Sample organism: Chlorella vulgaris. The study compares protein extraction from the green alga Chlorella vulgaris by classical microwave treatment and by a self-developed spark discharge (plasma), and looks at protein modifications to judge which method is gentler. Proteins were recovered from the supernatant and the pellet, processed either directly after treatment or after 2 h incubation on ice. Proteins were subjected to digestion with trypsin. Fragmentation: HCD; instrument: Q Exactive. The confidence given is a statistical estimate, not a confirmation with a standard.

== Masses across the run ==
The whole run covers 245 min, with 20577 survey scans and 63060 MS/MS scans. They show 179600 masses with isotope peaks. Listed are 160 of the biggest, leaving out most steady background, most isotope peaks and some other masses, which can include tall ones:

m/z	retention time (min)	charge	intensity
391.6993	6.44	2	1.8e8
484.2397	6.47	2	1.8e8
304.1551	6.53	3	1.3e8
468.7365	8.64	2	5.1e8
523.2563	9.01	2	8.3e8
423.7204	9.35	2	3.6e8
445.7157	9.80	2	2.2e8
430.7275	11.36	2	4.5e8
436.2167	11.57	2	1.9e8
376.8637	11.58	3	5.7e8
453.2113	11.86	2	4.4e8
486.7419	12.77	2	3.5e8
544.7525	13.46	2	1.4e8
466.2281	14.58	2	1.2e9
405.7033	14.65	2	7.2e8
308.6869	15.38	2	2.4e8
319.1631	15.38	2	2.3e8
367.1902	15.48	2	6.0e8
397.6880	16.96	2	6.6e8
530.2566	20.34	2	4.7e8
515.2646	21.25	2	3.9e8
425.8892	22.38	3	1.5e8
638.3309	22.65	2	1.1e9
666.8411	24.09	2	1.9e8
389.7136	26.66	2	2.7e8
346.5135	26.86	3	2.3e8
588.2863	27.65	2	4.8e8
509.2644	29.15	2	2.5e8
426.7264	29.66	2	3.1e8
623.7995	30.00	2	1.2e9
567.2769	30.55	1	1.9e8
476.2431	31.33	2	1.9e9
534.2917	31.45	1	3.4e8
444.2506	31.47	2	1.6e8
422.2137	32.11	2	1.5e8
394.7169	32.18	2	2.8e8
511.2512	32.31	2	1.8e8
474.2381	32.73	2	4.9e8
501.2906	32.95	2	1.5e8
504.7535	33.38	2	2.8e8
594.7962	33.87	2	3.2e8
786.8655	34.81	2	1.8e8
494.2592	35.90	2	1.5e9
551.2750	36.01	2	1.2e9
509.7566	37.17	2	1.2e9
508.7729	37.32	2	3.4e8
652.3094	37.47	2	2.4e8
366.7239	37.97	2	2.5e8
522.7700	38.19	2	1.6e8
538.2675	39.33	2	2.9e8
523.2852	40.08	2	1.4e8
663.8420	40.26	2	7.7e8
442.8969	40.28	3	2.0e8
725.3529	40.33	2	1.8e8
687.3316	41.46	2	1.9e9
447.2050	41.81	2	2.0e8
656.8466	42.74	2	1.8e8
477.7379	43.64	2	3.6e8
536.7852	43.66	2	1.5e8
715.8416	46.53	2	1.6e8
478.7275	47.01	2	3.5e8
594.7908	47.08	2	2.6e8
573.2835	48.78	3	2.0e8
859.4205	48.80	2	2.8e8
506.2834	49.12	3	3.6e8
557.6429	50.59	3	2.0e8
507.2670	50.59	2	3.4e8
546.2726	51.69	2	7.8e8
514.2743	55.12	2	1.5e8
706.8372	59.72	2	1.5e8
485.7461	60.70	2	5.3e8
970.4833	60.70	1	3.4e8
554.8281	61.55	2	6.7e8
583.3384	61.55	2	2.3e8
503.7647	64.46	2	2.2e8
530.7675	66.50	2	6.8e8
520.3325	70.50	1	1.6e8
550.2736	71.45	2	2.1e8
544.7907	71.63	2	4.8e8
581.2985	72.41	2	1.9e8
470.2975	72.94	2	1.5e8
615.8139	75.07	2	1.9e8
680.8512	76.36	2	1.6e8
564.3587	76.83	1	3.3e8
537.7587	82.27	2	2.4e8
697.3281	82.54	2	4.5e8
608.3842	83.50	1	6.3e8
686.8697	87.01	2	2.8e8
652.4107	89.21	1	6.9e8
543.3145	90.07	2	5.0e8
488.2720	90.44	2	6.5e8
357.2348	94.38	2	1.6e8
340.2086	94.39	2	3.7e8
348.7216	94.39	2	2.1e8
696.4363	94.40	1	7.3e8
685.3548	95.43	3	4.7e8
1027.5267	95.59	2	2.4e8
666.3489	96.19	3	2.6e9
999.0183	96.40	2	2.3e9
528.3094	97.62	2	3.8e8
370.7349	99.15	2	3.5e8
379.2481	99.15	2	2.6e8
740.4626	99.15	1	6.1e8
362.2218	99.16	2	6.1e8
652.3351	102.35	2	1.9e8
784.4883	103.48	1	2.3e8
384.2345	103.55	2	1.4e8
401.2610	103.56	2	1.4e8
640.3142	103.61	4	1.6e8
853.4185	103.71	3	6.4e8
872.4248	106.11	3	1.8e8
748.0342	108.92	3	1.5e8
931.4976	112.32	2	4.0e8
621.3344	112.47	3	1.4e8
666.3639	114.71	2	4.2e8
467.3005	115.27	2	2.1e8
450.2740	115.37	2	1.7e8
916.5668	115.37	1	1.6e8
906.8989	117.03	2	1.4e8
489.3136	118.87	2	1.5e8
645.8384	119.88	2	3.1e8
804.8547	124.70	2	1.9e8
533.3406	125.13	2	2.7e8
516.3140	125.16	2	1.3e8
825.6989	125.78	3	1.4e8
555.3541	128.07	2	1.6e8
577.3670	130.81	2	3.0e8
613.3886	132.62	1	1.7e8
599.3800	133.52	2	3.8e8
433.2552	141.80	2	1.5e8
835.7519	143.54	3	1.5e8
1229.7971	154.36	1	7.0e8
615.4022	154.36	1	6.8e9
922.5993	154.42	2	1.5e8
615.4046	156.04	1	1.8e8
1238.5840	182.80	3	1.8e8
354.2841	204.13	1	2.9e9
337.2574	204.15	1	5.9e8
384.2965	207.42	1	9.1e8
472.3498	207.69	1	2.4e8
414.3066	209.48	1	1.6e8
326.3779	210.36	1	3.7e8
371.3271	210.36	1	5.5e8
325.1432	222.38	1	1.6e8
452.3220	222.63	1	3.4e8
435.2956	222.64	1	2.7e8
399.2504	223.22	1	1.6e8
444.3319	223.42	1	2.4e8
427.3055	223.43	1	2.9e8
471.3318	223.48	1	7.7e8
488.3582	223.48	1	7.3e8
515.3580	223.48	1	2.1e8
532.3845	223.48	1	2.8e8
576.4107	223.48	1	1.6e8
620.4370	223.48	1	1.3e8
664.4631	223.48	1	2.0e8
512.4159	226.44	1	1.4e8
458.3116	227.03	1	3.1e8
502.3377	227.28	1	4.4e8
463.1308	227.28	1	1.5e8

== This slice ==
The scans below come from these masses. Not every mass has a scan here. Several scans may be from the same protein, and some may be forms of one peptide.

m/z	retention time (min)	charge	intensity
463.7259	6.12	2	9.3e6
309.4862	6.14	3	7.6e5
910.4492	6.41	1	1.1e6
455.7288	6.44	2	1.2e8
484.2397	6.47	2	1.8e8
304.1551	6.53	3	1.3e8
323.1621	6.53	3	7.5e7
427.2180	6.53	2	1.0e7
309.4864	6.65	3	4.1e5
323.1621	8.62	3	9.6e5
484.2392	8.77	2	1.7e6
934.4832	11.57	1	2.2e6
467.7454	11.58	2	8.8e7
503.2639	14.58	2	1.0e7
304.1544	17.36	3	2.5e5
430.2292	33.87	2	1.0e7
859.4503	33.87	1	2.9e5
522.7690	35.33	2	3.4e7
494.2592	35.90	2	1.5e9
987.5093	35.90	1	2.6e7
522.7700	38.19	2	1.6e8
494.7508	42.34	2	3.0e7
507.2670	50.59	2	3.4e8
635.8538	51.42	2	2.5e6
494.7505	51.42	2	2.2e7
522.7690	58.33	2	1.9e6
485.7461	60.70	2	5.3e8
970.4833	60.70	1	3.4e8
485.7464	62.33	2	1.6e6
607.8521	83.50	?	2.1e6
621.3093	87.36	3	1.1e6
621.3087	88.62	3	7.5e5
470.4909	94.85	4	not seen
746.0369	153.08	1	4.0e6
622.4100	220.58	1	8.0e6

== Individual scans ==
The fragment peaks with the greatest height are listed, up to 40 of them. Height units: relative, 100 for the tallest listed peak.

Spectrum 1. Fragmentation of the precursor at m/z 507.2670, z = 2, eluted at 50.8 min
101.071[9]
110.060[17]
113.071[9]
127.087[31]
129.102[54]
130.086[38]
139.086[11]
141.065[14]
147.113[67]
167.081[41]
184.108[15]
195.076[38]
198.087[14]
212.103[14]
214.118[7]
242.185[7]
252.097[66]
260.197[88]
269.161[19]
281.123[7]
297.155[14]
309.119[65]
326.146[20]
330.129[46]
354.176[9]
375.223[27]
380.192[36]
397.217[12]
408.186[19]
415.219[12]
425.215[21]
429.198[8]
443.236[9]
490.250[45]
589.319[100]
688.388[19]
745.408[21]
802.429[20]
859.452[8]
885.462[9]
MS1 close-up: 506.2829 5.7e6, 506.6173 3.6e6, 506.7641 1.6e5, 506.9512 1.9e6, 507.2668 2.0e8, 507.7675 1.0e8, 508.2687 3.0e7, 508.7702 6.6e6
Matches: {"(+26)-QGGGVVDDIK": "55%", "anything else": "45%"}
From: Antifreeze protein (hiC12, Q9SLP7), if the peptide is right
Fragment assignments:
m/z 589.32: y5
m/z 260.20: y2
m/z 147.11: y1
m/z 252.10: b3-NH3
m/z 309.12: b4-NH3
m/z 129.10: y1-H2O
m/z 330.13: int(VDD)
m/z 490.25: y4
m/z 195.08: b2-NH3
m/z 130.09: y1-NH3
m/z 127.09: a1
m/z 375.22: y3
m/z 745.41: y7
m/z 425.22: b5
m/z 802.43: y8
m/z 326.15: b4
m/z 688.39: y6
m/z 408.19: b5-NH3
m/z 184.11: a2
m/z 212.10: b2
m/z 397.22: a5
m/z 101.07: immonium Q
m/z 429.20: int(VVDD)
m/z 859.45: y9
m/z 214.12: int(GGV)
m/z 242.19: y2-H2O

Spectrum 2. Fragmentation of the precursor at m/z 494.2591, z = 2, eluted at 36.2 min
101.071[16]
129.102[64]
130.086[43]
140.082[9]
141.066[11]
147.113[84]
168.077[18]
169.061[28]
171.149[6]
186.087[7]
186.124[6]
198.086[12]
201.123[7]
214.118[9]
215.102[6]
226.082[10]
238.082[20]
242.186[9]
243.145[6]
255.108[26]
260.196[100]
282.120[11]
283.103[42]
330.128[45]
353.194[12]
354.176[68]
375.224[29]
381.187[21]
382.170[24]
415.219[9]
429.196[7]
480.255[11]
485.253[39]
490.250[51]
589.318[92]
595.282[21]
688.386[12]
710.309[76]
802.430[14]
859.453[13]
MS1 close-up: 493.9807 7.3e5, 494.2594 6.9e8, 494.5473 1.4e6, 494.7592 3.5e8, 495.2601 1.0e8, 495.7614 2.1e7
Matches: {"QGGGVVDDIK": "99%"}
From: Antifreeze protein (hiC12, Q9SLP7)
Fragment assignments:
m/z 260.20: y2
m/z 589.32: y5
m/z 147.11: y1
m/z 710.31: b8-H2O
m/z 129.10: y1-H2O
m/z 490.25: y4
m/z 330.13: int(VDD)
m/z 130.09: y1-NH3
m/z 283.10: b4-NH3
m/z 485.25: prec-H2O^2+
m/z 375.22: y3
m/z 169.06: b2-NH3
m/z 382.17: b5-NH3
m/z 381.19: b5-H2O
m/z 595.28: b7-H2O
m/z 168.08: b2-H2O
m/z 101.07: a1
m/z 802.43: y8
m/z 859.45: y9
m/z 688.39: y6
m/z 480.26: b6-H2O
m/z 282.12: b4-H2O
m/z 226.08: b3-NH3
m/z 242.19: y2-H2O
m/z 214.12: int(GGV)
m/z 186.09: b2
m/z 429.20: int(VVDD)
m/z 215.10: int(VD)

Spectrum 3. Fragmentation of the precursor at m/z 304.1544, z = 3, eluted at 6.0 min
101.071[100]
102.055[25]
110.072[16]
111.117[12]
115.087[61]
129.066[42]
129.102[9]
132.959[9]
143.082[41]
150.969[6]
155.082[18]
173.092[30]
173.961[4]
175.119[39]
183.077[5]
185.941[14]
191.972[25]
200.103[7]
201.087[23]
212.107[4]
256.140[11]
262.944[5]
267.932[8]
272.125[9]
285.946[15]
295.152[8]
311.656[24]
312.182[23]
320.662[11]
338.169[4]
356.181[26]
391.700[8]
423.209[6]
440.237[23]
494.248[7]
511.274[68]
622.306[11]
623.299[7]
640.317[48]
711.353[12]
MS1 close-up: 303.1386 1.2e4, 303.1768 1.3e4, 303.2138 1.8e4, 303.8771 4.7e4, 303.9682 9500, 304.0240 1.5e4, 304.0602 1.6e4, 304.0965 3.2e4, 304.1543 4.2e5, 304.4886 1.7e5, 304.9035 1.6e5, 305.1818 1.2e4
Matches: {"GAAAEAQHR": "99%"}
From: Antifreeze protein (hiC12, Q9SLP7)
Fragment assignments:
m/z 101.07: a2
m/z 511.27: y4
m/z 115.09: int(AA-CO)
m/z 640.32: y5
m/z 129.07: b2
m/z 143.08: int(AA)
m/z 175.12: y1
m/z 173.09: int(AE-CO)
m/z 356.18: y6^2+
m/z 102.06: immonium E
m/z 311.66: y5-H2O^2+
m/z 312.18: y2
m/z 201.09: int(AE)
m/z 440.24: y3
m/z 110.07: immonium H
m/z 711.35: y6
m/z 256.14: y4^2+
m/z 320.66: y5^2+
m/z 622.31: y5-H2O
m/z 272.13: int(AAE)
m/z 295.15: y2-NH3
m/z 391.70: y7^2+
m/z 200.10: b3
m/z 494.25: y4-NH3
m/z 423.21: y3-NH3
m/z 183.08: int(AE-H2O)
m/z 212.11: y3-NH3^2+

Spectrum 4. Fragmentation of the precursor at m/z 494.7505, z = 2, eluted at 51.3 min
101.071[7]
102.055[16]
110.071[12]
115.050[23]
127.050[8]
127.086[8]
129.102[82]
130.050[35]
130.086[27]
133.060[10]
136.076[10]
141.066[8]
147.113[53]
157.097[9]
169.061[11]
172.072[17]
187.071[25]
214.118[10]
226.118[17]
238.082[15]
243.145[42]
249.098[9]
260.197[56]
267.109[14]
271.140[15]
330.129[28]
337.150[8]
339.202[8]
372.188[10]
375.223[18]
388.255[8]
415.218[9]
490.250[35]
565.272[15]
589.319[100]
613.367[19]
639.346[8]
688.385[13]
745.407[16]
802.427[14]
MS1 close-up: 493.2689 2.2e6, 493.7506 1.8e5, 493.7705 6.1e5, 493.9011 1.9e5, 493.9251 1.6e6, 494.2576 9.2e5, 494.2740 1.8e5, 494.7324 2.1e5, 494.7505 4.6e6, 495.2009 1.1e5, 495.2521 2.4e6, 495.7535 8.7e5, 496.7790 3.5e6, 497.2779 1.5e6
Relative to scan 2, this peptide measures about 0.98 Da heavier. The peaks in common include that scan's y1, y2, y3, y4, y5, y6 and y8. Moved by the same mass: that scan's b2 to 187.07.
Matches: {"Q(deam)GGGVVDDIK": "99%"}
From: Antifreeze protein (hiC12, Q9SLP7)
Fragment assignments:
m/z 589.32: y5
m/z 129.10: y1-H2O
m/z 260.20: y2
m/z 147.11: y1
m/z 490.25: y4
m/z 330.13: int(VDD)
m/z 130.09: y1-NH3
m/z 187.07: b2
m/z 115.05: int(GG)
m/z 375.22: y3
m/z 172.07: int(GGG)
m/z 745.41: y7
m/z 102.06: a1
m/z 271.14: int(GGGV)
m/z 802.43: y8
m/z 688.39: y6
m/z 169.06: b2-H2O
m/z 214.12: int(GGV)
m/z 157.10: int(GV)

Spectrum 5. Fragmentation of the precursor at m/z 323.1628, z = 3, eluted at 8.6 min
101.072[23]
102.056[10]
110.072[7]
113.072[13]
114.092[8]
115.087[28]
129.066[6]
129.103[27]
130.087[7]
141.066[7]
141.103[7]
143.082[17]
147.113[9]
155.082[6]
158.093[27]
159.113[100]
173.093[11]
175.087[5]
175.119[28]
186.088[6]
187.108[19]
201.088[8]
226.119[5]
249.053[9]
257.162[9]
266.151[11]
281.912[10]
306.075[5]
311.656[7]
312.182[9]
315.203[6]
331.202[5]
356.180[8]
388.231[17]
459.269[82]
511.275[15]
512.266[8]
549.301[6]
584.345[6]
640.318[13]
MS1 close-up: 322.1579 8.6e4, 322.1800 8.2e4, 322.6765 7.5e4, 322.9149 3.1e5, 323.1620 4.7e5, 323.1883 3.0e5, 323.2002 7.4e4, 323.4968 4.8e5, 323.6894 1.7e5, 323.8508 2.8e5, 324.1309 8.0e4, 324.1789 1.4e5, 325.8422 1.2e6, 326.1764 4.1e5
Matches: no confident match

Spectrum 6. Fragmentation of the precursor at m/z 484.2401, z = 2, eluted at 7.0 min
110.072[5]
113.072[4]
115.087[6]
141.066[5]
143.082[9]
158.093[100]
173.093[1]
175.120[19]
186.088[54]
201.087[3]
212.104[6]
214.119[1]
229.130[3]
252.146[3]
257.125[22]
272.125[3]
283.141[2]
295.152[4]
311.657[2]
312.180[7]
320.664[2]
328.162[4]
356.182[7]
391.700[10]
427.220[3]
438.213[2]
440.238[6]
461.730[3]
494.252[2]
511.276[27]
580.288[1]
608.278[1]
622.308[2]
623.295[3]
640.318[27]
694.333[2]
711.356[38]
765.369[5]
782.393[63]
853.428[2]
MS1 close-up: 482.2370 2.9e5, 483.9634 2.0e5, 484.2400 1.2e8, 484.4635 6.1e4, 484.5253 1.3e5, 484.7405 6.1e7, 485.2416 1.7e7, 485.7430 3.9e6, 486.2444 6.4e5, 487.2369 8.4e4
Against scan 3, the neutral mass is about 57.02 Da heavier. Recurring here: scan 3's y2, y3, y4, y5, y5^2+, y6, y6^2+ and y7^2+. Moved by the same mass: that scan's b2 to 186.09, b3 to 257.13.
Matches: {"(cam)-GAAAEAQHR": "85%", "anything else": "15%"}
From: Antifreeze protein (hiC12, Q9SLP7)
Fragment assignments:
m/z 158.09: a2
m/z 782.39: y7
m/z 186.09: b2
m/z 711.36: y6
m/z 640.32: y5
m/z 511.28: y4
m/z 257.13: b3
m/z 175.12: y1
m/z 391.70: y7^2+
m/z 143.08: int(AA)
m/z 312.18: y2
m/z 356.18: y6^2+
m/z 115.09: int(AA-CO)
m/z 440.24: y3
m/z 765.37: y7-NH3
m/z 110.07: immonium H
m/z 328.16: b4
m/z 295.15: y2-NH3
m/z 272.13: int(AAE)
m/z 427.22: y8^2+
m/z 623.30: y5-NH3
m/z 229.13: a3
m/z 201.09: int(AE)
m/z 853.43: y8
m/z 311.66: y5-H2O^2+
m/z 694.33: y6-NH3
m/z 494.25: y4-NH3
m/z 622.31: y5-H2O
m/z 320.66: y5^2+
m/z 173.09: int(AE-CO)
m/z 214.12: int(AAA)

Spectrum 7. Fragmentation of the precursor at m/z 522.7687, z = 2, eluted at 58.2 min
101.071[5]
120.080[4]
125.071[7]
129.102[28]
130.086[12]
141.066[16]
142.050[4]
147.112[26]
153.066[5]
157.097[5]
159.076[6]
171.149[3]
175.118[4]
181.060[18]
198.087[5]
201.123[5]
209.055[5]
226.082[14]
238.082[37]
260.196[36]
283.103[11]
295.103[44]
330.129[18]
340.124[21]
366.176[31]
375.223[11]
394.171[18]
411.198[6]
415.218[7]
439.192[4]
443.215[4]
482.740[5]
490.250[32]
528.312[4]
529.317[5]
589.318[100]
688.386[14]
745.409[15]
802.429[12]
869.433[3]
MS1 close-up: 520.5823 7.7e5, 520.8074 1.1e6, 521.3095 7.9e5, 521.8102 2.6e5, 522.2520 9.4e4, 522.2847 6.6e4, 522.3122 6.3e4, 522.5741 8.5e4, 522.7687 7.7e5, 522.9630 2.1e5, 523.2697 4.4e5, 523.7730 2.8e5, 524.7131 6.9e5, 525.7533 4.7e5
Matches: unassigned

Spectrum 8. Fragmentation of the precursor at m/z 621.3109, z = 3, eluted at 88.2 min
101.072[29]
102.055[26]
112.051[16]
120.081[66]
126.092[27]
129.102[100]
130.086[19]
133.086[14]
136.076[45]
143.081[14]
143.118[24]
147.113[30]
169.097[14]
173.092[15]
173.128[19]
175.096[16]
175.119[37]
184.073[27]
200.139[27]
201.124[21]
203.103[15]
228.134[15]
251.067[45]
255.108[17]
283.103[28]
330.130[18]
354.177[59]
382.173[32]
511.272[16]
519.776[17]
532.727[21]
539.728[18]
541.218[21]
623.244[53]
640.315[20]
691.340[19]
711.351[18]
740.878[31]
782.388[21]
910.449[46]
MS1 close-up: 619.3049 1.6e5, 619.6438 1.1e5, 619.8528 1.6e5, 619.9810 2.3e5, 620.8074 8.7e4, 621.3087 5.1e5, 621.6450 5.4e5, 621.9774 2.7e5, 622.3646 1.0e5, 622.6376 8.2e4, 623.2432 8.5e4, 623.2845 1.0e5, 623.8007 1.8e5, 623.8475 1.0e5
Relative to scan 6, this peptide measures about 894.45 Da heavier. Recurring here: scan 6's y1, y4, y5, y6 and y7.
Matches: {"(pyro)-QGGGVVDDIKGAAAEAQHR": "99%"}
From: Antifreeze protein (hiC12, Q9SLP7)
Fragment assignments:
m/z 354.18: a5
m/z 910.45: y9
m/z 175.12: y1
m/z 382.17: b5
m/z 740.88: y14^2+
m/z 101.07: immonium Q
m/z 283.10: b4
m/z 102.06: immonium E
m/z 782.39: y7
m/z 640.32: y5
m/z 691.34: y13^2+
m/z 330.13: int(VDD)
m/z 711.35: y6
m/z 255.11: a4
m/z 519.78: y10^2+
m/z 511.27: y4

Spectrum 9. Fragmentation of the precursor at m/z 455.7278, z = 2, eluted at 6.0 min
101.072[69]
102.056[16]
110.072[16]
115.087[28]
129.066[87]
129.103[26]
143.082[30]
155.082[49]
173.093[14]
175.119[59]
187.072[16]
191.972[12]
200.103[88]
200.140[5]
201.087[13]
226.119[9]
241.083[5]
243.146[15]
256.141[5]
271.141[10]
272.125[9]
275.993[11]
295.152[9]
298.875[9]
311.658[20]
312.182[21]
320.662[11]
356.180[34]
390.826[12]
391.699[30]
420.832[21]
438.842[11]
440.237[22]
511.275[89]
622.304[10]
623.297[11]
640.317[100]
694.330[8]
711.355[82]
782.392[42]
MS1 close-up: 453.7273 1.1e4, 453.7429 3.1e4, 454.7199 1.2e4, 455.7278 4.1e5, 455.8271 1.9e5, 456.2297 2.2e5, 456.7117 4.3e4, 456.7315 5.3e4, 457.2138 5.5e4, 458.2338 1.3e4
The same neutral mass as scan 3, at another charge and at about the same time. The peaks in common include that scan's y3, y4, y4^2+, y5, y5^2+, y6, y6^2+ and y7^2+.
Matches: {"GAAAEAQHR": "99%"}
From: Antifreeze protein (hiC12, Q9SLP7)
Fragment assignments:
m/z 640.32: y5
m/z 511.28: y4
m/z 200.10: b3
m/z 129.07: b2
m/z 711.36: y6
m/z 101.07: a2
m/z 175.12: y1
m/z 782.39: y7
m/z 356.18: y6^2+
m/z 143.08: int(AA)
m/z 391.70: y7^2+
m/z 115.09: int(AA-CO)
m/z 440.24: y3
m/z 312.18: y2
m/z 311.66: y5-H2O^2+
m/z 102.06: immonium E
m/z 110.07: immonium H
m/z 243.15: a4
m/z 173.09: int(AE-CO)
m/z 201.09: int(AE)
m/z 320.66: y5^2+
m/z 623.30: y5-NH3
m/z 271.14: b4
m/z 622.30: y5-H2O
m/z 272.13: int(AAE)
m/z 295.15: y2-NH3
m/z 694.33: y6-NH3
m/z 256.14: y4^2+

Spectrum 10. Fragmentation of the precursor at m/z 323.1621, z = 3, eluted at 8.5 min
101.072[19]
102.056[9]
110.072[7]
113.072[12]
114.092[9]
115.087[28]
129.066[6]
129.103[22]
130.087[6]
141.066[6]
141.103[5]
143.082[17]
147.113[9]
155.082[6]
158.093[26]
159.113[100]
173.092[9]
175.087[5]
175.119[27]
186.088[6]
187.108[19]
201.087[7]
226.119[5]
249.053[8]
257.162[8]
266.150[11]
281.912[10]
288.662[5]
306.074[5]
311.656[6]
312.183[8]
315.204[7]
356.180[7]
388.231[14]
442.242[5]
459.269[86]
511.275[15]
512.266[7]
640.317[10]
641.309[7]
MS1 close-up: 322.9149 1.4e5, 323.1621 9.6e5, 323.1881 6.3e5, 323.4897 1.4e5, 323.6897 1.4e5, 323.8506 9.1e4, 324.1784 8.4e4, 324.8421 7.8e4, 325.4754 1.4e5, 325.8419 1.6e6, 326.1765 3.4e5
Matches: not identified

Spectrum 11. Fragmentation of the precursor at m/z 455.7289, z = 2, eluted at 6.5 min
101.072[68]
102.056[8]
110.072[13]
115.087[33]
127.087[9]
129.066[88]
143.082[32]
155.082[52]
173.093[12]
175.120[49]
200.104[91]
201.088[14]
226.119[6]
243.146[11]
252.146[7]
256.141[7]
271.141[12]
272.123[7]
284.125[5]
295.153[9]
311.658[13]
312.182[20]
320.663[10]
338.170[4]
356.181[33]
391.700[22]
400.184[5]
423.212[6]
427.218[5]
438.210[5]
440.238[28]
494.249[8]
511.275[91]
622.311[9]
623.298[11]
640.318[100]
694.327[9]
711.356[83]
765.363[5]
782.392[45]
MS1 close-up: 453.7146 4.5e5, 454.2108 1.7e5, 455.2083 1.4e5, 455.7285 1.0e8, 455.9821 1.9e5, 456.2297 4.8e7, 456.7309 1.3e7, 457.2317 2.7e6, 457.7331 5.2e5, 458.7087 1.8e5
Same neutral mass as scan 3, in a different charge state. Recurring here: scan 3's y3, y4, y4^2+, y5, y5^2+, y6, y6^2+ and y7^2+.
Matches: {"GAAAEAQHR": "99%"}
From: Antifreeze protein (hiC12, Q9SLP7)
Fragment assignments:
m/z 640.32: y5
m/z 200.10: b3
m/z 511.28: y4
m/z 129.07: b2
m/z 711.36: y6
m/z 101.07: a2
m/z 175.12: y1
m/z 782.39: y7
m/z 356.18: y6^2+
m/z 115.09: int(AA-CO)
m/z 143.08: int(AA)
m/z 440.24: y3
m/z 391.70: y7^2+
m/z 312.18: y2
m/z 201.09: int(AE)
m/z 311.66: y5-H2O^2+
m/z 110.07: immonium H
m/z 173.09: int(AE-CO)
m/z 271.14: b4
m/z 623.30: y5-NH3
m/z 243.15: a4
m/z 320.66: y5^2+
m/z 295.15: y2-NH3
m/z 694.33: y6-NH3
m/z 622.31: y5-H2O
m/z 102.06: immonium E
m/z 494.25: y4-NH3
m/z 272.12: int(AAE)
m/z 256.14: y4^2+
m/z 423.21: y3-NH3
m/z 427.22: y8^2+
m/z 765.36: y7-NH3
m/z 400.18: b5

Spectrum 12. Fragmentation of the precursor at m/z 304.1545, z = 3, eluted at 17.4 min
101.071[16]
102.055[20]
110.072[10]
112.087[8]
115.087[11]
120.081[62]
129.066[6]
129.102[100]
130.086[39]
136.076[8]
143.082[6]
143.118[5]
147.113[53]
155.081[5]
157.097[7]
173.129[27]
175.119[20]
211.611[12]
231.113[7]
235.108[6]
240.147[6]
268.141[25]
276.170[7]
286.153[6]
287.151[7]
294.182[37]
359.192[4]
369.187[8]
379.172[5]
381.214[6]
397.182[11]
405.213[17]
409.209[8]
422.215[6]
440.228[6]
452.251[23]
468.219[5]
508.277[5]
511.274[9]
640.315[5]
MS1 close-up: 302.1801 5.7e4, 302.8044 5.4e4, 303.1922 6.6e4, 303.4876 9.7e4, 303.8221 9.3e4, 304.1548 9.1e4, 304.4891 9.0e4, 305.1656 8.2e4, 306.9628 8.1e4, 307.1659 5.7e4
The same precursor as scan 3, but 11 min later. The peaks in common include that scan's b2, y1, y4 and y5.
Matches: {"GAAAEAQHR": "90%"}
From: Antifreeze protein (hiC12, Q9SLP7)
Fragment assignments:
m/z 175.12: y1
m/z 102.06: immonium E
m/z 101.07: a2
m/z 110.07: immonium H
m/z 511.27: y4
m/z 112.09: immonium R-NH3
m/z 129.07: b2
m/z 640.32: y5

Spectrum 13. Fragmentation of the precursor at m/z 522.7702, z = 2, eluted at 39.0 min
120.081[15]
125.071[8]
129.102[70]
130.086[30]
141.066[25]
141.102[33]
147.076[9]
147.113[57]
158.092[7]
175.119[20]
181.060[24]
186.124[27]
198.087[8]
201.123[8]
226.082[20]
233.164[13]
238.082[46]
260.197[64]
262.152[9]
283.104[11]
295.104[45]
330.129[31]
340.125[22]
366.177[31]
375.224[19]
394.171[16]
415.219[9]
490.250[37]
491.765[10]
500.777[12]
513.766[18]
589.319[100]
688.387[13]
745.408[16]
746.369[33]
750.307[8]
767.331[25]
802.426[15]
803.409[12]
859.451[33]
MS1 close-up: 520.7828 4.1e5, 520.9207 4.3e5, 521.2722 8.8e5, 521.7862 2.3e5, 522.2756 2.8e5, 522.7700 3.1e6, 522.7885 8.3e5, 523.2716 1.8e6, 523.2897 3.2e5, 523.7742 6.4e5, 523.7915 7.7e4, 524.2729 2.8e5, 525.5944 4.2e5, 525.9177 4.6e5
Matches: no confident match

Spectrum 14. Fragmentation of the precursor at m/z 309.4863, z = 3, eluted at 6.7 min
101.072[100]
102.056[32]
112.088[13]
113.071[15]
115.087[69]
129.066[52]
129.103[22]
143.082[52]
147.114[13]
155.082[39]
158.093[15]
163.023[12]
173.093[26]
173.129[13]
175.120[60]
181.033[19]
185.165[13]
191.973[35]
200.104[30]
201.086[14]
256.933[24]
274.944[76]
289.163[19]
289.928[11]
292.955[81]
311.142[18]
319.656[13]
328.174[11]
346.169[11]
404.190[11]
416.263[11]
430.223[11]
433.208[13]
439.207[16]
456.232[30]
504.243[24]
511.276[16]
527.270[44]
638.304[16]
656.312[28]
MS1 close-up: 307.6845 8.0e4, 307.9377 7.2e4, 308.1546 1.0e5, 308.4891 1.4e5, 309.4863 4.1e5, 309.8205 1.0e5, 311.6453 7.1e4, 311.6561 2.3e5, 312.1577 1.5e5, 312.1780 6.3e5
Against scan 11, this peptide measures about 15.99 Da heavier. Recurring here: that scan's b2, b3 and y1. Moved by the same mass: scan 11's y2 to 328.17, y3 to 456.23, y4 to 527.27, y5 to 656.31.
Matches: {"GAAAEAQH(ox)R": "90%"}
From: Antifreeze protein (hiC12, Q9SLP7)
Fragment assignments:
m/z 101.07: a2
m/z 175.12: y1
m/z 129.07: b2
m/z 527.27: y4
m/z 102.06: immonium E
m/z 456.23: y3
m/z 200.10: b3
m/z 656.31: y5
m/z 439.21: y3-NH3
m/z 638.30: y5-H2O
m/z 158.09: y1-NH3
m/z 319.66: y5-H2O^2+
m/z 112.09: immonium R-NH3
m/z 328.17: y2

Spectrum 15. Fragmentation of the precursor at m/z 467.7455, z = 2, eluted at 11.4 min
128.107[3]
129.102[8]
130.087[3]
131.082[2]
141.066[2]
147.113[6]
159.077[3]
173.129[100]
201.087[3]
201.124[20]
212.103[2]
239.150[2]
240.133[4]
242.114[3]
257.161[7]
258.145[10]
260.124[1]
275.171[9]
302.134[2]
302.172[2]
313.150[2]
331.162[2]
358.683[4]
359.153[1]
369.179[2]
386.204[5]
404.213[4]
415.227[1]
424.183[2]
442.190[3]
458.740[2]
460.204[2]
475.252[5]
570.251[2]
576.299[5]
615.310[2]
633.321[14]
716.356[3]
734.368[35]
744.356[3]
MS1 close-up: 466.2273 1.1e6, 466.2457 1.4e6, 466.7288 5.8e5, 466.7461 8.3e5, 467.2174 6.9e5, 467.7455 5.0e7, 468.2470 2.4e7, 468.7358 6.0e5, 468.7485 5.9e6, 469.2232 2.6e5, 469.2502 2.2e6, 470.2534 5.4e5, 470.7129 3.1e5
Matches: {"SLTGTAEQK": "99%"}
From: Antifreeze protein (hiC12, Q9SLP7)
Fragment assignments:
m/z 173.13: a2
m/z 734.37: y7
m/z 201.12: b2
m/z 633.32: y6
m/z 258.15: y2-NH3
m/z 275.17: y2
m/z 129.10: y1-H2O
m/z 257.16: y2-H2O
m/z 147.11: y1
m/z 386.20: y3-H2O
m/z 475.25: y4
m/z 576.30: y5
m/z 358.68: y7-H2O^2+
m/z 404.21: y3
m/z 716.36: y7-H2O
m/z 159.08: int(TG)
m/z 201.09: int(AE)
m/z 130.09: y1-NH3
m/z 242.11: int(TGT-H2O)
m/z 331.16: int(TGTA)
m/z 131.08: int(TG-CO)
m/z 615.31: y6-H2O
m/z 458.74: prec-H2O^2+
m/z 302.17: b3
m/z 141.07: int(TG-H2O)
m/z 302.13: int(TAE)
m/z 260.12: int(TGT)
m/z 359.15: int(GTAE)
m/z 415.23: y8-H2O^2+

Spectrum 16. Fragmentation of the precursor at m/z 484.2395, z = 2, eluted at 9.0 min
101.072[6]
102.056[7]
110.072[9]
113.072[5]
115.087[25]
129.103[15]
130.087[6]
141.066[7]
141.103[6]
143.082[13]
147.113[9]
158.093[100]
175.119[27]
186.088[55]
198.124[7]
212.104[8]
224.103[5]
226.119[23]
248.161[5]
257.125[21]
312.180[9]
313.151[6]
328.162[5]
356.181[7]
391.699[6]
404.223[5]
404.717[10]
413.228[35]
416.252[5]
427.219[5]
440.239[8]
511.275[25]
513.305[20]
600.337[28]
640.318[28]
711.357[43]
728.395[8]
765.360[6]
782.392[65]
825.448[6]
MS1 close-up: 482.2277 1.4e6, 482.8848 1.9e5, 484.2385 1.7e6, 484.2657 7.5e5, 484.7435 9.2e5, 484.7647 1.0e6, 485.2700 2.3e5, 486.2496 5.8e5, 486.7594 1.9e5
Same precursor as scan 6, but 2 min later. Shared peaks include scan 6's y3, y4, y5, y6, y6^2+, y7, y7^2+ and y8^2+.
Matches: {"(cam)-GAAAEAQHR": "85%", "anything else": "15%"}
From: Antifreeze protein (hiC12, Q9SLP7)
Fragment assignments:
m/z 158.09: a2
m/z 782.39: y7
m/z 186.09: b2
m/z 711.36: y6
m/z 640.32: y5
m/z 175.12: y1
m/z 511.28: y4
m/z 115.09: int(AA-CO)
m/z 257.13: b3
m/z 143.08: int(AA)
m/z 312.18: y2
m/z 110.07: immonium H
m/z 440.24: y3
m/z 356.18: y6^2+
m/z 102.06: immonium E
m/z 101.07: immonium Q
m/z 391.70: y7^2+
m/z 765.36: y7-NH3
m/z 328.16: b4
m/z 427.22: y8^2+

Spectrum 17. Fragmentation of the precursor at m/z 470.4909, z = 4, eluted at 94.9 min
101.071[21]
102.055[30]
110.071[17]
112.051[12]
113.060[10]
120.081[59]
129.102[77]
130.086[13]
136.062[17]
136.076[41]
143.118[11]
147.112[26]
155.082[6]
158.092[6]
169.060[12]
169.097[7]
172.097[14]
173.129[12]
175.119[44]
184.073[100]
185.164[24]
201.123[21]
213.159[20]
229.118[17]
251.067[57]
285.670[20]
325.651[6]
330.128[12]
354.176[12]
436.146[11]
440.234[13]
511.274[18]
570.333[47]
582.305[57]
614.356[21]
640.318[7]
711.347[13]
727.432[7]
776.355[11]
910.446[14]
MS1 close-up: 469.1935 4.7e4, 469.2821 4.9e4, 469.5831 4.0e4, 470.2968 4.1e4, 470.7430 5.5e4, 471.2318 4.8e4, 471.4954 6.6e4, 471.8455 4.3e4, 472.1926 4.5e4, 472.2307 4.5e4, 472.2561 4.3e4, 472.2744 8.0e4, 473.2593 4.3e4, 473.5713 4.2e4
Compared with scan 8, the neutral mass is about 17.02 Da heavier. The peaks in common include scan 8's y1, y4, y5, y6 and y9.
Matches: {"QGGGVVDDIKGAAAEAQHR": "90%"}
From: Antifreeze protein (hiC12, Q9SLP7)
Fragment assignments:
m/z 175.12: y1
m/z 102.06: immonium E
m/z 101.07: a1
m/z 511.27: y4
m/z 110.07: immonium H
m/z 910.45: y9
m/z 440.23: y3
m/z 711.35: y6
m/z 169.06: b2-NH3
m/z 640.32: y5
m/z 158.09: a2

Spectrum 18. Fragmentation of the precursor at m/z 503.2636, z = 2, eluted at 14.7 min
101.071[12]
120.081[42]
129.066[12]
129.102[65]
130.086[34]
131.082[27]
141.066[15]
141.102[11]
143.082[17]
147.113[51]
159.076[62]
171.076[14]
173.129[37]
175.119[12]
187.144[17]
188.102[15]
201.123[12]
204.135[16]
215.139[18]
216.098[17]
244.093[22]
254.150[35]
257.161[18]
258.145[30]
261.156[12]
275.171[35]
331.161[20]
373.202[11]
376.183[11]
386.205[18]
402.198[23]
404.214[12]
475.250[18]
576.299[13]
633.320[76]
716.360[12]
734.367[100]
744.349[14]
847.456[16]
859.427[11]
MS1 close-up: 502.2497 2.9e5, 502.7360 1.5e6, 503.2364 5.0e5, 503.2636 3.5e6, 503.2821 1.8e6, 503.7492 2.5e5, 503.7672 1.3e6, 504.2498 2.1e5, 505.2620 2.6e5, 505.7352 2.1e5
Compared with scan 15, the neutral mass is about 71.04 Da heavier. Recurring here: that scan's y1, y2, y3, y4, y5, y6 and y7.
Matches: {"ASLTGTAEQK": "99%"}
From: Antifreeze protein (hiC12, Q9SLP7)
Fragment assignments:
m/z 734.37: y7
m/z 633.32: y6
m/z 129.10: y1-H2O
m/z 159.08: b2
m/z 147.11: y1
m/z 173.13: int(SL-CO)
m/z 275.17: y2
m/z 254.15: b3-H2O
m/z 130.09: y1-NH3
m/z 258.15: y2-NH3
m/z 131.08: a2
m/z 331.16: int(TGTA)
m/z 386.21: y3-H2O
m/z 257.16: y2-H2O
m/z 475.25: y4
m/z 215.14: int(LT)
m/z 187.14: int(LT-CO)
m/z 847.46: y8
m/z 141.07: b2-H2O
m/z 576.30: y5
m/z 101.07: immonium Q
m/z 404.21: y3
m/z 716.36: y7-H2O
m/z 201.12: int(SL)

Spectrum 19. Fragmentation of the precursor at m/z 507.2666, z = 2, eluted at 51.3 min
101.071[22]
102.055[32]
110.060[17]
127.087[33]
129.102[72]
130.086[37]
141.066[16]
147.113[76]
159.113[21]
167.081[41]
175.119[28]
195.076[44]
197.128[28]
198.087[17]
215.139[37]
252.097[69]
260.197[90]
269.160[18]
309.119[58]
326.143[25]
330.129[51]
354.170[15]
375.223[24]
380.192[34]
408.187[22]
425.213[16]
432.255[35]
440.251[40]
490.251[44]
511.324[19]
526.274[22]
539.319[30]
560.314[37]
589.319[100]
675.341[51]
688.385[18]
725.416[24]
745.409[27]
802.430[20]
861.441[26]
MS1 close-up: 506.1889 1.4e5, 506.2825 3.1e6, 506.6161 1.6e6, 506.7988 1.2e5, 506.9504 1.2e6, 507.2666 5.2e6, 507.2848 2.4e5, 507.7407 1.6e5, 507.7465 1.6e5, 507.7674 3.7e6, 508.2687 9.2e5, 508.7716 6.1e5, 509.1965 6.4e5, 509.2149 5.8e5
Matches: {"(+26)-QGGGVVDDIK": "45%", "anything else": "55%"}
From: Antifreeze protein (hiC12, Q9SLP7), if the peptide is right
Fragment assignments:
m/z 589.32: y5
m/z 260.20: y2
m/z 147.11: y1
m/z 129.10: y1-H2O
m/z 252.10: b3-NH3
m/z 309.12: b4-NH3
m/z 330.13: int(VDD)
m/z 490.25: y4
m/z 195.08: b2-NH3
m/z 130.09: y1-NH3
m/z 127.09: a1
m/z 745.41: y7
m/z 326.14: b4
m/z 375.22: y3
m/z 408.19: b5-NH3
m/z 101.07: immonium Q
m/z 802.43: y8
m/z 688.39: y6
m/z 425.21: b5

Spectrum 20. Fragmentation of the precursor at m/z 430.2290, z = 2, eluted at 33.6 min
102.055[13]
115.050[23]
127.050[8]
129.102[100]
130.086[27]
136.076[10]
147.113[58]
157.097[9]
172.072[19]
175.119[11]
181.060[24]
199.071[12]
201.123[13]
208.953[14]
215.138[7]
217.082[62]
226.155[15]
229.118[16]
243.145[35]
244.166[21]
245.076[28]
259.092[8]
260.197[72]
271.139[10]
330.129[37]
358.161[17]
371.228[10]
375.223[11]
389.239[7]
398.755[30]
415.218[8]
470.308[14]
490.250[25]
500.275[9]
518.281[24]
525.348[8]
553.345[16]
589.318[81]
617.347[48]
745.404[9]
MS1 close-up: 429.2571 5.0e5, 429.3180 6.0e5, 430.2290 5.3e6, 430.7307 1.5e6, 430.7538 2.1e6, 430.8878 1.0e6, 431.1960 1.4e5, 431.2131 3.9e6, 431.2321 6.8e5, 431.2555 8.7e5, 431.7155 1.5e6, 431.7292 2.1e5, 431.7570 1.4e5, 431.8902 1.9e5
Relative to scan 2, the neutral mass is about 128.06 Da lighter. Shared peaks include that scan's y1, y2, y3, y4 and y5.
Matches: {"GGGVVDDIK": "99%"}
From: Antifreeze protein (hiC12, Q9SLP7)
Fragment assignments:
m/z 129.10: y1-H2O
m/z 589.32: y5
m/z 260.20: y2
m/z 147.11: y1
m/z 330.13: int(VDD)
m/z 243.15: a4
m/z 130.09: y1-NH3
m/z 490.25: y4
m/z 115.05: b2
m/z 172.07: b3
m/z 375.22: y3
m/z 271.14: b4
m/z 745.40: y7

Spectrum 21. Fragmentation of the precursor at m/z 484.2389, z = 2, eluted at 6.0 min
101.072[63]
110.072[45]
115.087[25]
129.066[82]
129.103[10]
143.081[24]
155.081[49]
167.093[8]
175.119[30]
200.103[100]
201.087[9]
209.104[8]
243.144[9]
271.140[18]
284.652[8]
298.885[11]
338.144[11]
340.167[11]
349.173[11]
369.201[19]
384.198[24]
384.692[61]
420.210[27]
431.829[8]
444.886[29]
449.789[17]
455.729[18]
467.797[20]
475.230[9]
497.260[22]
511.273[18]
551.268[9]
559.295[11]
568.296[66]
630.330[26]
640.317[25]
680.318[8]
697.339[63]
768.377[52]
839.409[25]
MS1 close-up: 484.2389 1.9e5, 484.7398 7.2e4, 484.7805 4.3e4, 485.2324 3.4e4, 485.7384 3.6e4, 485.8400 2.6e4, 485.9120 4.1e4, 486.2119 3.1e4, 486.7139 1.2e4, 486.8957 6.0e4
Relative to scan 11, this peptide measures about 57.02 Da heavier. Recurring here: scan 11's b2, b3, b4 and y1. Moved by the same mass, divided by the ion's charge: scan 11's y2 to 369.20, y3 to 497.26, y4 to 568.30, y4^2+ to 284.65, y5 to 697.34.
Matches: {"GAAAEAQH(cam)R": "90%"}
From: Antifreeze protein (hiC12, Q9SLP7)
Fragment assignments:
m/z 200.10: b3
m/z 129.07: b2
m/z 568.30: y4
m/z 697.34: y5
m/z 101.07: a2
m/z 384.69: y6^2+
m/z 768.38: y6
m/z 110.07: immonium H
m/z 175.12: y1
m/z 420.21: y7^2+
m/z 839.41: y7
m/z 115.09: int(AA-CO)
m/z 143.08: int(AA)
m/z 497.26: y3
m/z 369.20: y2
m/z 271.14: b4
m/z 455.73: y8^2+
m/z 349.17: y5^2+
m/z 340.17: y5-H2O^2+
m/z 551.27: y4-NH3
m/z 475.23: prec-H2O^2+
m/z 201.09: int(AE)
m/z 243.14: a4
m/z 680.32: y5-NH3
m/z 284.65: y4^2+

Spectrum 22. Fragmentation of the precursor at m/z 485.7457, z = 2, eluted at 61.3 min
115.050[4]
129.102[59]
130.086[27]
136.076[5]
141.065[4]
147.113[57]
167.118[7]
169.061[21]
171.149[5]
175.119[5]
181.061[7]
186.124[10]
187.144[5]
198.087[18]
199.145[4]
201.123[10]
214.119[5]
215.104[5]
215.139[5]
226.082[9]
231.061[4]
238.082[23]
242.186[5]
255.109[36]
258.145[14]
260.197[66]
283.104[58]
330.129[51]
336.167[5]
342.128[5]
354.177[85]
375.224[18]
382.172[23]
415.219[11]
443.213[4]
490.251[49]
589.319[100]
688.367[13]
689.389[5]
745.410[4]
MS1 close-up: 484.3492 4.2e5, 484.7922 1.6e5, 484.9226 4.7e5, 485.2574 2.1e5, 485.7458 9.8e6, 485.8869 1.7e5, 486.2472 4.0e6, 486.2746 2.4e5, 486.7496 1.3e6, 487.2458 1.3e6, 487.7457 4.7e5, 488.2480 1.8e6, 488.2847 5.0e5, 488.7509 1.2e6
Against scan 2, this peptide measures about 17.03 Da lighter. The peaks in common include that scan's y1, y2, y3, y4 and y5. Moved by the same mass: scan 2's b2 to 169.06.
Matches: {"(pyro)-QGGGVVDDIK": "99%"}
From: Antifreeze protein (hiC12, Q9SLP7)
Fragment assignments:
m/z 589.32: y5
m/z 354.18: a5
m/z 260.20: y2
m/z 129.10: y1-H2O
m/z 283.10: b4
m/z 147.11: y1
m/z 330.13: int(VDD)
m/z 490.25: y4
m/z 255.11: a4
m/z 130.09: y1-NH3
m/z 382.17: b5
m/z 169.06: b2
m/z 375.22: y3
m/z 198.09: a3
m/z 226.08: b3
m/z 242.19: y2-H2O
m/z 215.10: int(VD)
m/z 171.15: int(VV-CO)
m/z 214.12: int(GGV)
m/z 443.21: int(VDDI)
m/z 115.05: int(GG)
m/z 141.07: a2
m/z 231.06: int(DD)
m/z 745.41: y7
m/z 199.15: int(VV)

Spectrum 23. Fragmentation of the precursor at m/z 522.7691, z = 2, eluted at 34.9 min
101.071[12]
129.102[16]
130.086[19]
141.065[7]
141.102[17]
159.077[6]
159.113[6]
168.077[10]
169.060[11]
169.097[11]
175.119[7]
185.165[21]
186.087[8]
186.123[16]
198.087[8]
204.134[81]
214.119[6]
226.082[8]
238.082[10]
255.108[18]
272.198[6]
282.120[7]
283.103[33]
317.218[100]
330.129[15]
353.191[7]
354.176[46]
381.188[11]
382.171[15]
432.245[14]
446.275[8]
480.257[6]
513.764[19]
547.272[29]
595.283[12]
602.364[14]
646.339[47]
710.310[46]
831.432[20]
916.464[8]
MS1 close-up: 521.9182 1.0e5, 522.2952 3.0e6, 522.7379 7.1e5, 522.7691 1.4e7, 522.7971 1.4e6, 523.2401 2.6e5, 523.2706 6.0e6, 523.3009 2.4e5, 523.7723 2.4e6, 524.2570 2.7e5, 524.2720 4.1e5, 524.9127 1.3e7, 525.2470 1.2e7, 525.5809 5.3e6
Matches: no peptide assigned

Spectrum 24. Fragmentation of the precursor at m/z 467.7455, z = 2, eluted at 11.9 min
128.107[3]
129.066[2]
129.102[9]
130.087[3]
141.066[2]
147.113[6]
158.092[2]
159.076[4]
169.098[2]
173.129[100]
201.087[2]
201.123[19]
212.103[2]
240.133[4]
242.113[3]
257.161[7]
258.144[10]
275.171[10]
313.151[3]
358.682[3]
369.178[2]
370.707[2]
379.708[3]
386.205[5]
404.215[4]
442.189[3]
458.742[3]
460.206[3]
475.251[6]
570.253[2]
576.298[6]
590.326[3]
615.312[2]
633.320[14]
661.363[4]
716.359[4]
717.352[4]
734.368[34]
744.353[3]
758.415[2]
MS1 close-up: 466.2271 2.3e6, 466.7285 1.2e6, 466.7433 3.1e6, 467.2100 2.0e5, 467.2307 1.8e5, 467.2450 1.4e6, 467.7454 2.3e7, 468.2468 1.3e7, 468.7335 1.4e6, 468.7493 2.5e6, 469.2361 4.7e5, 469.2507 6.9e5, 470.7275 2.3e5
The same precursor as scan 15. Shared peaks include scan 15's b2, y1, y2, y3, y4, y5, y6 and y7.
Matches: {"SLTGTAEQK": "99%"}
From: Antifreeze protein (hiC12, Q9SLP7)
Fragment assignments:
m/z 173.13: a2
m/z 734.37: y7
m/z 201.12: b2
m/z 633.32: y6
m/z 275.17: y2
m/z 258.14: y2-NH3
m/z 129.10: y1-H2O
m/z 257.16: y2-H2O
m/z 576.30: y5
m/z 147.11: y1
m/z 475.25: y4
m/z 386.21: y3-H2O
m/z 716.36: y7-H2O
m/z 404.22: y3
m/z 159.08: int(TG)
m/z 458.74: prec-H2O^2+
m/z 358.68: y7-H2O^2+
m/z 130.09: y1-NH3
m/z 201.09: int(AE)
m/z 615.31: y6-H2O
m/z 141.07: int(TG-H2O)

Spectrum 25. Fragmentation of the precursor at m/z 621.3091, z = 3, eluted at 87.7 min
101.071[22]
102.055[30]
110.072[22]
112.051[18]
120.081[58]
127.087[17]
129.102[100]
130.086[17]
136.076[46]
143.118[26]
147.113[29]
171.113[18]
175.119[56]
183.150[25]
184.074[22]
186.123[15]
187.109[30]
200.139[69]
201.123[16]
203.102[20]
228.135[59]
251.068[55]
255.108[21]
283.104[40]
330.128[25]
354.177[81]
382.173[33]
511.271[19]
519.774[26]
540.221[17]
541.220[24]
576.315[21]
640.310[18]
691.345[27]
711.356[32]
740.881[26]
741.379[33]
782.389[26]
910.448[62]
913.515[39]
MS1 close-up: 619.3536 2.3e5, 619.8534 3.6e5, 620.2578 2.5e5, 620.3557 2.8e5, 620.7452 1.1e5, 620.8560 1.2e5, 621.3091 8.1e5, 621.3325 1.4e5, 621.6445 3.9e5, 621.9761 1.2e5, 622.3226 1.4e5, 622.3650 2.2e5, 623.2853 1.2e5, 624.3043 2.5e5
The same precursor as scan 8. Recurring here: scan 8's y4, y5, y6, y7, y9, y10^2+, y13^2+ and y14^2+.
Matches: {"(pyro)-QGGGVVDDIKGAAAEAQHR": "99%"}
From: Antifreeze protein (hiC12, Q9SLP7)
Fragment assignments:
m/z 354.18: a5
m/z 910.45: y9
m/z 175.12: y1
m/z 283.10: b4
m/z 741.38: y14^2+ M+1
m/z 382.17: b5
m/z 711.36: y6
m/z 102.06: immonium E
m/z 691.35: y13^2+
m/z 782.39: y7
m/z 740.88: y14^2+
m/z 519.77: y10^2+
m/z 330.13: int(VDD)
m/z 101.07: immonium Q
m/z 110.07: immonium H
m/z 576.32: y11^2+
m/z 255.11: a4
m/z 511.27: y4
m/z 640.31: y5

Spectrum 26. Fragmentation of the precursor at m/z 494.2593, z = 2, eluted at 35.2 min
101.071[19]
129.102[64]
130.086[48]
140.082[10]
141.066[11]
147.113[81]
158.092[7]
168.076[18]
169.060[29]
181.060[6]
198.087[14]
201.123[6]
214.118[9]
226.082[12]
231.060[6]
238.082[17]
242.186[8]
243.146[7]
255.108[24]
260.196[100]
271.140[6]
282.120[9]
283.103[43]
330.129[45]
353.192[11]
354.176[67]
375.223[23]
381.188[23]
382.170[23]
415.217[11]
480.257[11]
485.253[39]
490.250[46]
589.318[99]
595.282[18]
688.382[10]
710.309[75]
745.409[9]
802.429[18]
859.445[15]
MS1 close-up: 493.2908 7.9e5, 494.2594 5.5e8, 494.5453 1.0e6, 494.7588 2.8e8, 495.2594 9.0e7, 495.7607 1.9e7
Same precursor as scan 2. Shared peaks include that scan's y1, y2, y3, y4, y5, y6, y8 and y9.
Matches: {"QGGGVVDDIK": "99%"}
From: Antifreeze protein (hiC12, Q9SLP7)
Fragment assignments:
m/z 260.20: y2
m/z 589.32: y5
m/z 147.11: y1
m/z 710.31: b8-H2O
m/z 129.10: y1-H2O
m/z 130.09: y1-NH3
m/z 490.25: y4
m/z 330.13: int(VDD)
m/z 283.10: b4-NH3
m/z 485.25: prec-H2O^2+
m/z 169.06: b2-NH3
m/z 375.22: y3
m/z 382.17: b5-NH3
m/z 381.19: b5-H2O
m/z 101.07: a1
m/z 595.28: b7-H2O
m/z 802.43: y8
m/z 168.08: b2-H2O
m/z 859.45: y9
m/z 226.08: b3-NH3
m/z 480.26: b6-H2O
m/z 688.38: y6
m/z 745.41: y7
m/z 282.12: b4-H2O
m/z 214.12: int(GGV)
m/z 242.19: y2-H2O
m/z 158.09: a2
m/z 231.06: int(DD)
m/z 271.14: int(GGGV)

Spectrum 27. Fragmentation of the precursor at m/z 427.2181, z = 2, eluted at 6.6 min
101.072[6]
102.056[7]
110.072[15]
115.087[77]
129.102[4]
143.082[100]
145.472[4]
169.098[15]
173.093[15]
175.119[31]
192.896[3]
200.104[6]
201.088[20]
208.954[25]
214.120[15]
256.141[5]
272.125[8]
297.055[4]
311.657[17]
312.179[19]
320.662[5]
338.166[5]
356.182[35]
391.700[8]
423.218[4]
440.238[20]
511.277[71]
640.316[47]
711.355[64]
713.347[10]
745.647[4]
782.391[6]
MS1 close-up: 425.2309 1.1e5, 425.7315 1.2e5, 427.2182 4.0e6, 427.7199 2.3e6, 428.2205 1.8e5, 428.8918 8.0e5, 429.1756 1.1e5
Relative to scan 9, the neutral mass is about 57.02 Da lighter. Recurring here: scan 9's y4, y4^2+, y5, y5^2+, y6, y6^2+, y7 and y7^2+. Shifted by that mass: scan 9's b3 to 143.08 (b2 here), b4 to 214.12 (b3 here).
Matches: {"AAAEAQHR": "99%"}
From: Antifreeze protein (hiC12, Q9SLP7)
Fragment assignments:
m/z 143.08: b2
m/z 115.09: a2
m/z 511.28: y4
m/z 711.36: y6
m/z 640.32: y5
m/z 356.18: y6^2+
m/z 175.12: y1
m/z 440.24: y3
m/z 201.09: int(AE)
m/z 312.18: y2
m/z 311.66: y5-H2O^2+
m/z 110.07: immonium H
m/z 173.09: int(AE-CO)
m/z 214.12: b3
m/z 272.13: int(AAE)
m/z 391.70: y7^2+
m/z 102.06: immonium E
m/z 782.39: y7
m/z 101.07: immonium Q
m/z 200.10: int(AQ)
m/z 256.14: y4^2+
m/z 320.66: y5^2+

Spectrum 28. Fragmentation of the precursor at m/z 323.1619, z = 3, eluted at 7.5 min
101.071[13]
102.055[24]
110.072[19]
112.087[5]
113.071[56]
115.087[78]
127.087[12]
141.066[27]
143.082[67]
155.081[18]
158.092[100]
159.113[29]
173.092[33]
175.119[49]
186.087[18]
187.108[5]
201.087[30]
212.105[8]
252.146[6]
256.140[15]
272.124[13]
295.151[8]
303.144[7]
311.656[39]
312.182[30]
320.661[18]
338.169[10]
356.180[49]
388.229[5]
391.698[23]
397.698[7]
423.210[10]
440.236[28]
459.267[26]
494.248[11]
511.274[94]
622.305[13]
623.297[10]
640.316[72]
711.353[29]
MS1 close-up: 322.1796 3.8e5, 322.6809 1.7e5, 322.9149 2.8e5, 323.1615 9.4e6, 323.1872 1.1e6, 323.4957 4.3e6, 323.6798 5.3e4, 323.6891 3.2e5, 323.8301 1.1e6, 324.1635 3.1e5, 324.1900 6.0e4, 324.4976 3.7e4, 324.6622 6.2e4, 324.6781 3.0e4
Same neutral mass as scan 16, in a different charge state, but 2 min earlier. Shared peaks include that scan's b2, y1, y3, y4, y5, y6, y6^2+ and y7^2+.
Matches: {"(cam)-GAAAEAQHR": "70%", "anything else": "30%"}
From: Antifreeze protein (hiC12, Q9SLP7), if the peptide is right
Fragment assignments:
m/z 158.09: a2
m/z 511.27: y4
m/z 115.09: int(AA-CO)
m/z 640.32: y5
m/z 143.08: int(AA)
m/z 175.12: y1
m/z 356.18: y6^2+
m/z 311.66: y5-H2O^2+
m/z 173.09: int(AE-CO)
m/z 201.09: int(AE)
m/z 711.35: y6
m/z 440.24: y3
m/z 102.06: immonium E
m/z 391.70: y7^2+
m/z 110.07: immonium H
m/z 186.09: b2
m/z 320.66: y5^2+
m/z 256.14: y4^2+
m/z 272.12: int(AAE)
m/z 622.31: y5-H2O
m/z 101.07: immonium Q
m/z 494.25: y4-NH3
m/z 423.21: y3-NH3
m/z 295.15: y2-NH3
m/z 112.09: immonium R-NH3

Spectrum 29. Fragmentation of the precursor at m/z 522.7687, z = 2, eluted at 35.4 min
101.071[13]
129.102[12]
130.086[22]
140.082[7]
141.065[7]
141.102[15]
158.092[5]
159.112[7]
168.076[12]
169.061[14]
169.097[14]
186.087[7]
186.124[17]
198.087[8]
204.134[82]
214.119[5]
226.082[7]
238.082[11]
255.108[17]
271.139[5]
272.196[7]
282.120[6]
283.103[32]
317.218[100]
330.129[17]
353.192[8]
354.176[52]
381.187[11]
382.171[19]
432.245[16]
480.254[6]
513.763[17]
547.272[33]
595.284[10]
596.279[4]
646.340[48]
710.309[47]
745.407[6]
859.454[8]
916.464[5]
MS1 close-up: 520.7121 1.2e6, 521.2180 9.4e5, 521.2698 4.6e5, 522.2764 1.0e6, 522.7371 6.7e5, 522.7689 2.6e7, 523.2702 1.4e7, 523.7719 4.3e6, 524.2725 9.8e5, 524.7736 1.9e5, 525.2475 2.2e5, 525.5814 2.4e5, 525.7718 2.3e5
Matches: no confident match

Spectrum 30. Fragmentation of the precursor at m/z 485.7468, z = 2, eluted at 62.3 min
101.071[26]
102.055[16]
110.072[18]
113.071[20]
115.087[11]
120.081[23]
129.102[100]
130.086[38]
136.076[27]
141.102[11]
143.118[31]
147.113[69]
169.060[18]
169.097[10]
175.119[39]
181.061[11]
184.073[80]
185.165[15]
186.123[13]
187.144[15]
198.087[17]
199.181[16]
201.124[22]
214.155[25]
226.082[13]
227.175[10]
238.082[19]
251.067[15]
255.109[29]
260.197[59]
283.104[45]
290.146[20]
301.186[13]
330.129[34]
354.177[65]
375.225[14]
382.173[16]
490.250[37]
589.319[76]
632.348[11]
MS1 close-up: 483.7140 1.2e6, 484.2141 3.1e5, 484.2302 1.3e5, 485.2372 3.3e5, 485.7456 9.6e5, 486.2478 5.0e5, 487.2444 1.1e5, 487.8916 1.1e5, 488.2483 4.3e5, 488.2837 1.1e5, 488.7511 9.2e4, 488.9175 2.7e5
Same precursor as scan 22. The peaks in common include that scan's b3, b4, b5, y1, y2, y3, y4 and y5.
Matches: {"(pyro)-QGGGVVDDIK": "99%"}
From: Antifreeze protein (hiC12, Q9SLP7)
Fragment assignments:
m/z 129.10: y1-H2O
m/z 589.32: y5
m/z 147.11: y1
m/z 354.18: a5
m/z 260.20: y2
m/z 283.10: b4
m/z 130.09: y1-NH3
m/z 490.25: y4
m/z 330.13: int(VDD)
m/z 255.11: a4
m/z 101.07: immonium Q
m/z 169.06: b2
m/z 198.09: a3
m/z 382.17: b5
m/z 375.23: y3
m/z 226.08: b3

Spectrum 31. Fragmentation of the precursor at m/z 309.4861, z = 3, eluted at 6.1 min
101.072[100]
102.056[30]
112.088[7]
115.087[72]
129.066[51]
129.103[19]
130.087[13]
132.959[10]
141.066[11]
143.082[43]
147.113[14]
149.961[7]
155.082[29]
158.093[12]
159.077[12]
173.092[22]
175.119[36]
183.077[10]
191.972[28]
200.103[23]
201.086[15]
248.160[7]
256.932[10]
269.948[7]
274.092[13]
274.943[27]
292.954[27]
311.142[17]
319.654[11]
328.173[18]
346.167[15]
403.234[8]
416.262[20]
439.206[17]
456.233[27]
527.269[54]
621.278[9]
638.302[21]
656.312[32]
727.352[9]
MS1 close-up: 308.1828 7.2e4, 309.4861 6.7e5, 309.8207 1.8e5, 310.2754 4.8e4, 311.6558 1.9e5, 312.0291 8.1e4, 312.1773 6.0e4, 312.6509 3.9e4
The same precursor as scan 14. Recurring here: scan 14's b2, b3, y1, y2, y3, y4 and y5.
Matches: {"GAAAEAQH(ox)R": "90%"}
From: Antifreeze protein (hiC12, Q9SLP7)
Fragment assignments:
m/z 101.07: a2
m/z 115.09: int(AA-CO)
m/z 527.27: y4
m/z 129.07: b2
m/z 143.08: int(AA)
m/z 175.12: y1
m/z 656.31: y5
m/z 102.06: immonium E
m/z 456.23: y3
m/z 200.10: b3
m/z 173.09: int(AE-CO)
m/z 638.30: y5-H2O
m/z 328.17: y2
m/z 439.21: y3-NH3
m/z 201.09: int(AE)
m/z 158.09: y1-NH3
m/z 319.65: y5-H2O^2+
m/z 183.08: int(AE-H2O)
m/z 727.35: y6
m/z 112.09: immonium R-NH3

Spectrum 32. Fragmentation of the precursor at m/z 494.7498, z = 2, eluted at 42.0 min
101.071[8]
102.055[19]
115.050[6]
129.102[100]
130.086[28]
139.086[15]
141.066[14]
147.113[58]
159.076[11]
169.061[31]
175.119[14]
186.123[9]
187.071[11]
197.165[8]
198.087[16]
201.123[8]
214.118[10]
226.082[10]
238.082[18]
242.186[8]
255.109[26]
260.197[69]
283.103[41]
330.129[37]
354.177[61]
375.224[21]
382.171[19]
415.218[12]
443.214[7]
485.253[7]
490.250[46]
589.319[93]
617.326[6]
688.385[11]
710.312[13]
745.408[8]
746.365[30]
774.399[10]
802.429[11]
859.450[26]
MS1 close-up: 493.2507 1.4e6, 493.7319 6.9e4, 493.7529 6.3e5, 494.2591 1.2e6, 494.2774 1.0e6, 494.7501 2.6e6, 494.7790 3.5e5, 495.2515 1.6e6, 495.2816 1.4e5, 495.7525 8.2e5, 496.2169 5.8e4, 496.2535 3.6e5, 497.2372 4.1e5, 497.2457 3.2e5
Same precursor as scan 4, but 9 min earlier. Recurring here: scan 4's y1, y2, y3, y4, y5, y6, y7 and y8.
Matches: {"Q(deam)GGGVVDDIK": "99%"}
From: Antifreeze protein (hiC12, Q9SLP7)
Fragment assignments:
m/z 129.10: y1-H2O
m/z 589.32: y5
m/z 260.20: y2
m/z 147.11: y1
m/z 490.25: y4
m/z 283.10: b4-H2O
m/z 330.13: int(VDD)
m/z 169.06: b2-H2O
m/z 130.09: y1-NH3
m/z 859.45: y9
m/z 375.22: y3
m/z 102.06: a1
m/z 382.17: b5-H2O
m/z 802.43: y8
m/z 159.08: a2
m/z 688.39: y6
m/z 187.07: b2
m/z 226.08: b3-H2O
m/z 214.12: int(GGV)
m/z 745.41: y7
m/z 242.19: y2-H2O
m/z 443.21: int(VDDI)
m/z 115.05: int(GG)

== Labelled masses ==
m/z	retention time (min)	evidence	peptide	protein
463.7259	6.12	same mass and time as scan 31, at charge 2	GAAAEAQH(ox)R	hiC12
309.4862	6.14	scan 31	GAAAEAQH(ox)R	hiC12
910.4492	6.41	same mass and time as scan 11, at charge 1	GAAAEAQHR	hiC12
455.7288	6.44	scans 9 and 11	GAAAEAQHR	hiC12
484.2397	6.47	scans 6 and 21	GAAAEAQH(cam)R	hiC12
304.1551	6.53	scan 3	GAAAEAQHR	hiC12
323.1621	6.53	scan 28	(cam)-GAAAEAQHR (uncertain)	hiC12, if the peptide is right
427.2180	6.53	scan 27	AAAEAQHR	hiC12
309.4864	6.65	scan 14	GAAAEAQH(ox)R	hiC12
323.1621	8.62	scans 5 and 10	not assigned	-
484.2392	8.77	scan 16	(cam)-GAAAEAQHR	hiC12
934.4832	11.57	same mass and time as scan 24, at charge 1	SLTGTAEQK	hiC12
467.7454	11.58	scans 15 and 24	SLTGTAEQK	hiC12
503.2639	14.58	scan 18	ASLTGTAEQK	hiC12
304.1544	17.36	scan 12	GAAAEAQHR	hiC12
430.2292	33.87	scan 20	GGGVVDDIK	hiC12
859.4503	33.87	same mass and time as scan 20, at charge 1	GGGVVDDIK	hiC12
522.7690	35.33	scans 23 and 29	not assigned	-
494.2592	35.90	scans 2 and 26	QGGGVVDDIK	hiC12
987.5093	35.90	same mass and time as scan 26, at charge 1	QGGGVVDDIK	hiC12
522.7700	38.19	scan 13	not assigned	-
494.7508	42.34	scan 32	Q(deam)GGGVVDDIK	hiC12
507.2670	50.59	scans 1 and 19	(+26)-QGGGVVDDIK (uncertain)	hiC12, if the peptide is right
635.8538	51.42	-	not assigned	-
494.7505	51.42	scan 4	Q(deam)GGGVVDDIK	hiC12
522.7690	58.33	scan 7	not assigned	-
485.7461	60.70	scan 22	(pyro)-QGGGVVDDIK	hiC12
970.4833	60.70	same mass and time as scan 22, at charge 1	(pyro)-QGGGVVDDIK	hiC12
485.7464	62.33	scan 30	(pyro)-QGGGVVDDIK	hiC12
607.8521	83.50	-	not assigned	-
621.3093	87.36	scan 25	(pyro)-QGGGVVDDIKGAAAEAQHR	hiC12
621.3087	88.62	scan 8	(pyro)-QGGGVVDDIKGAAAEAQHR	hiC12
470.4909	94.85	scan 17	QGGGVVDDIKGAAAEAQHR	hiC12
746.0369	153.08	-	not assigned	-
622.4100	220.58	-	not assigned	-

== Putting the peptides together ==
- Scans 2, 3, 4, 6, 8, 9, 11, 12, 14, 15, 16, 17, 18, 20, 21, 22, 24, 25, 26, 27, 30, 31 and 32: 7 peptides of Antifreeze protein (hiC12, Q9SLP7). These scans cover residues 34-43 and 54-72 of its 104 residues. Scans 1, 19 and 28 may belong here too.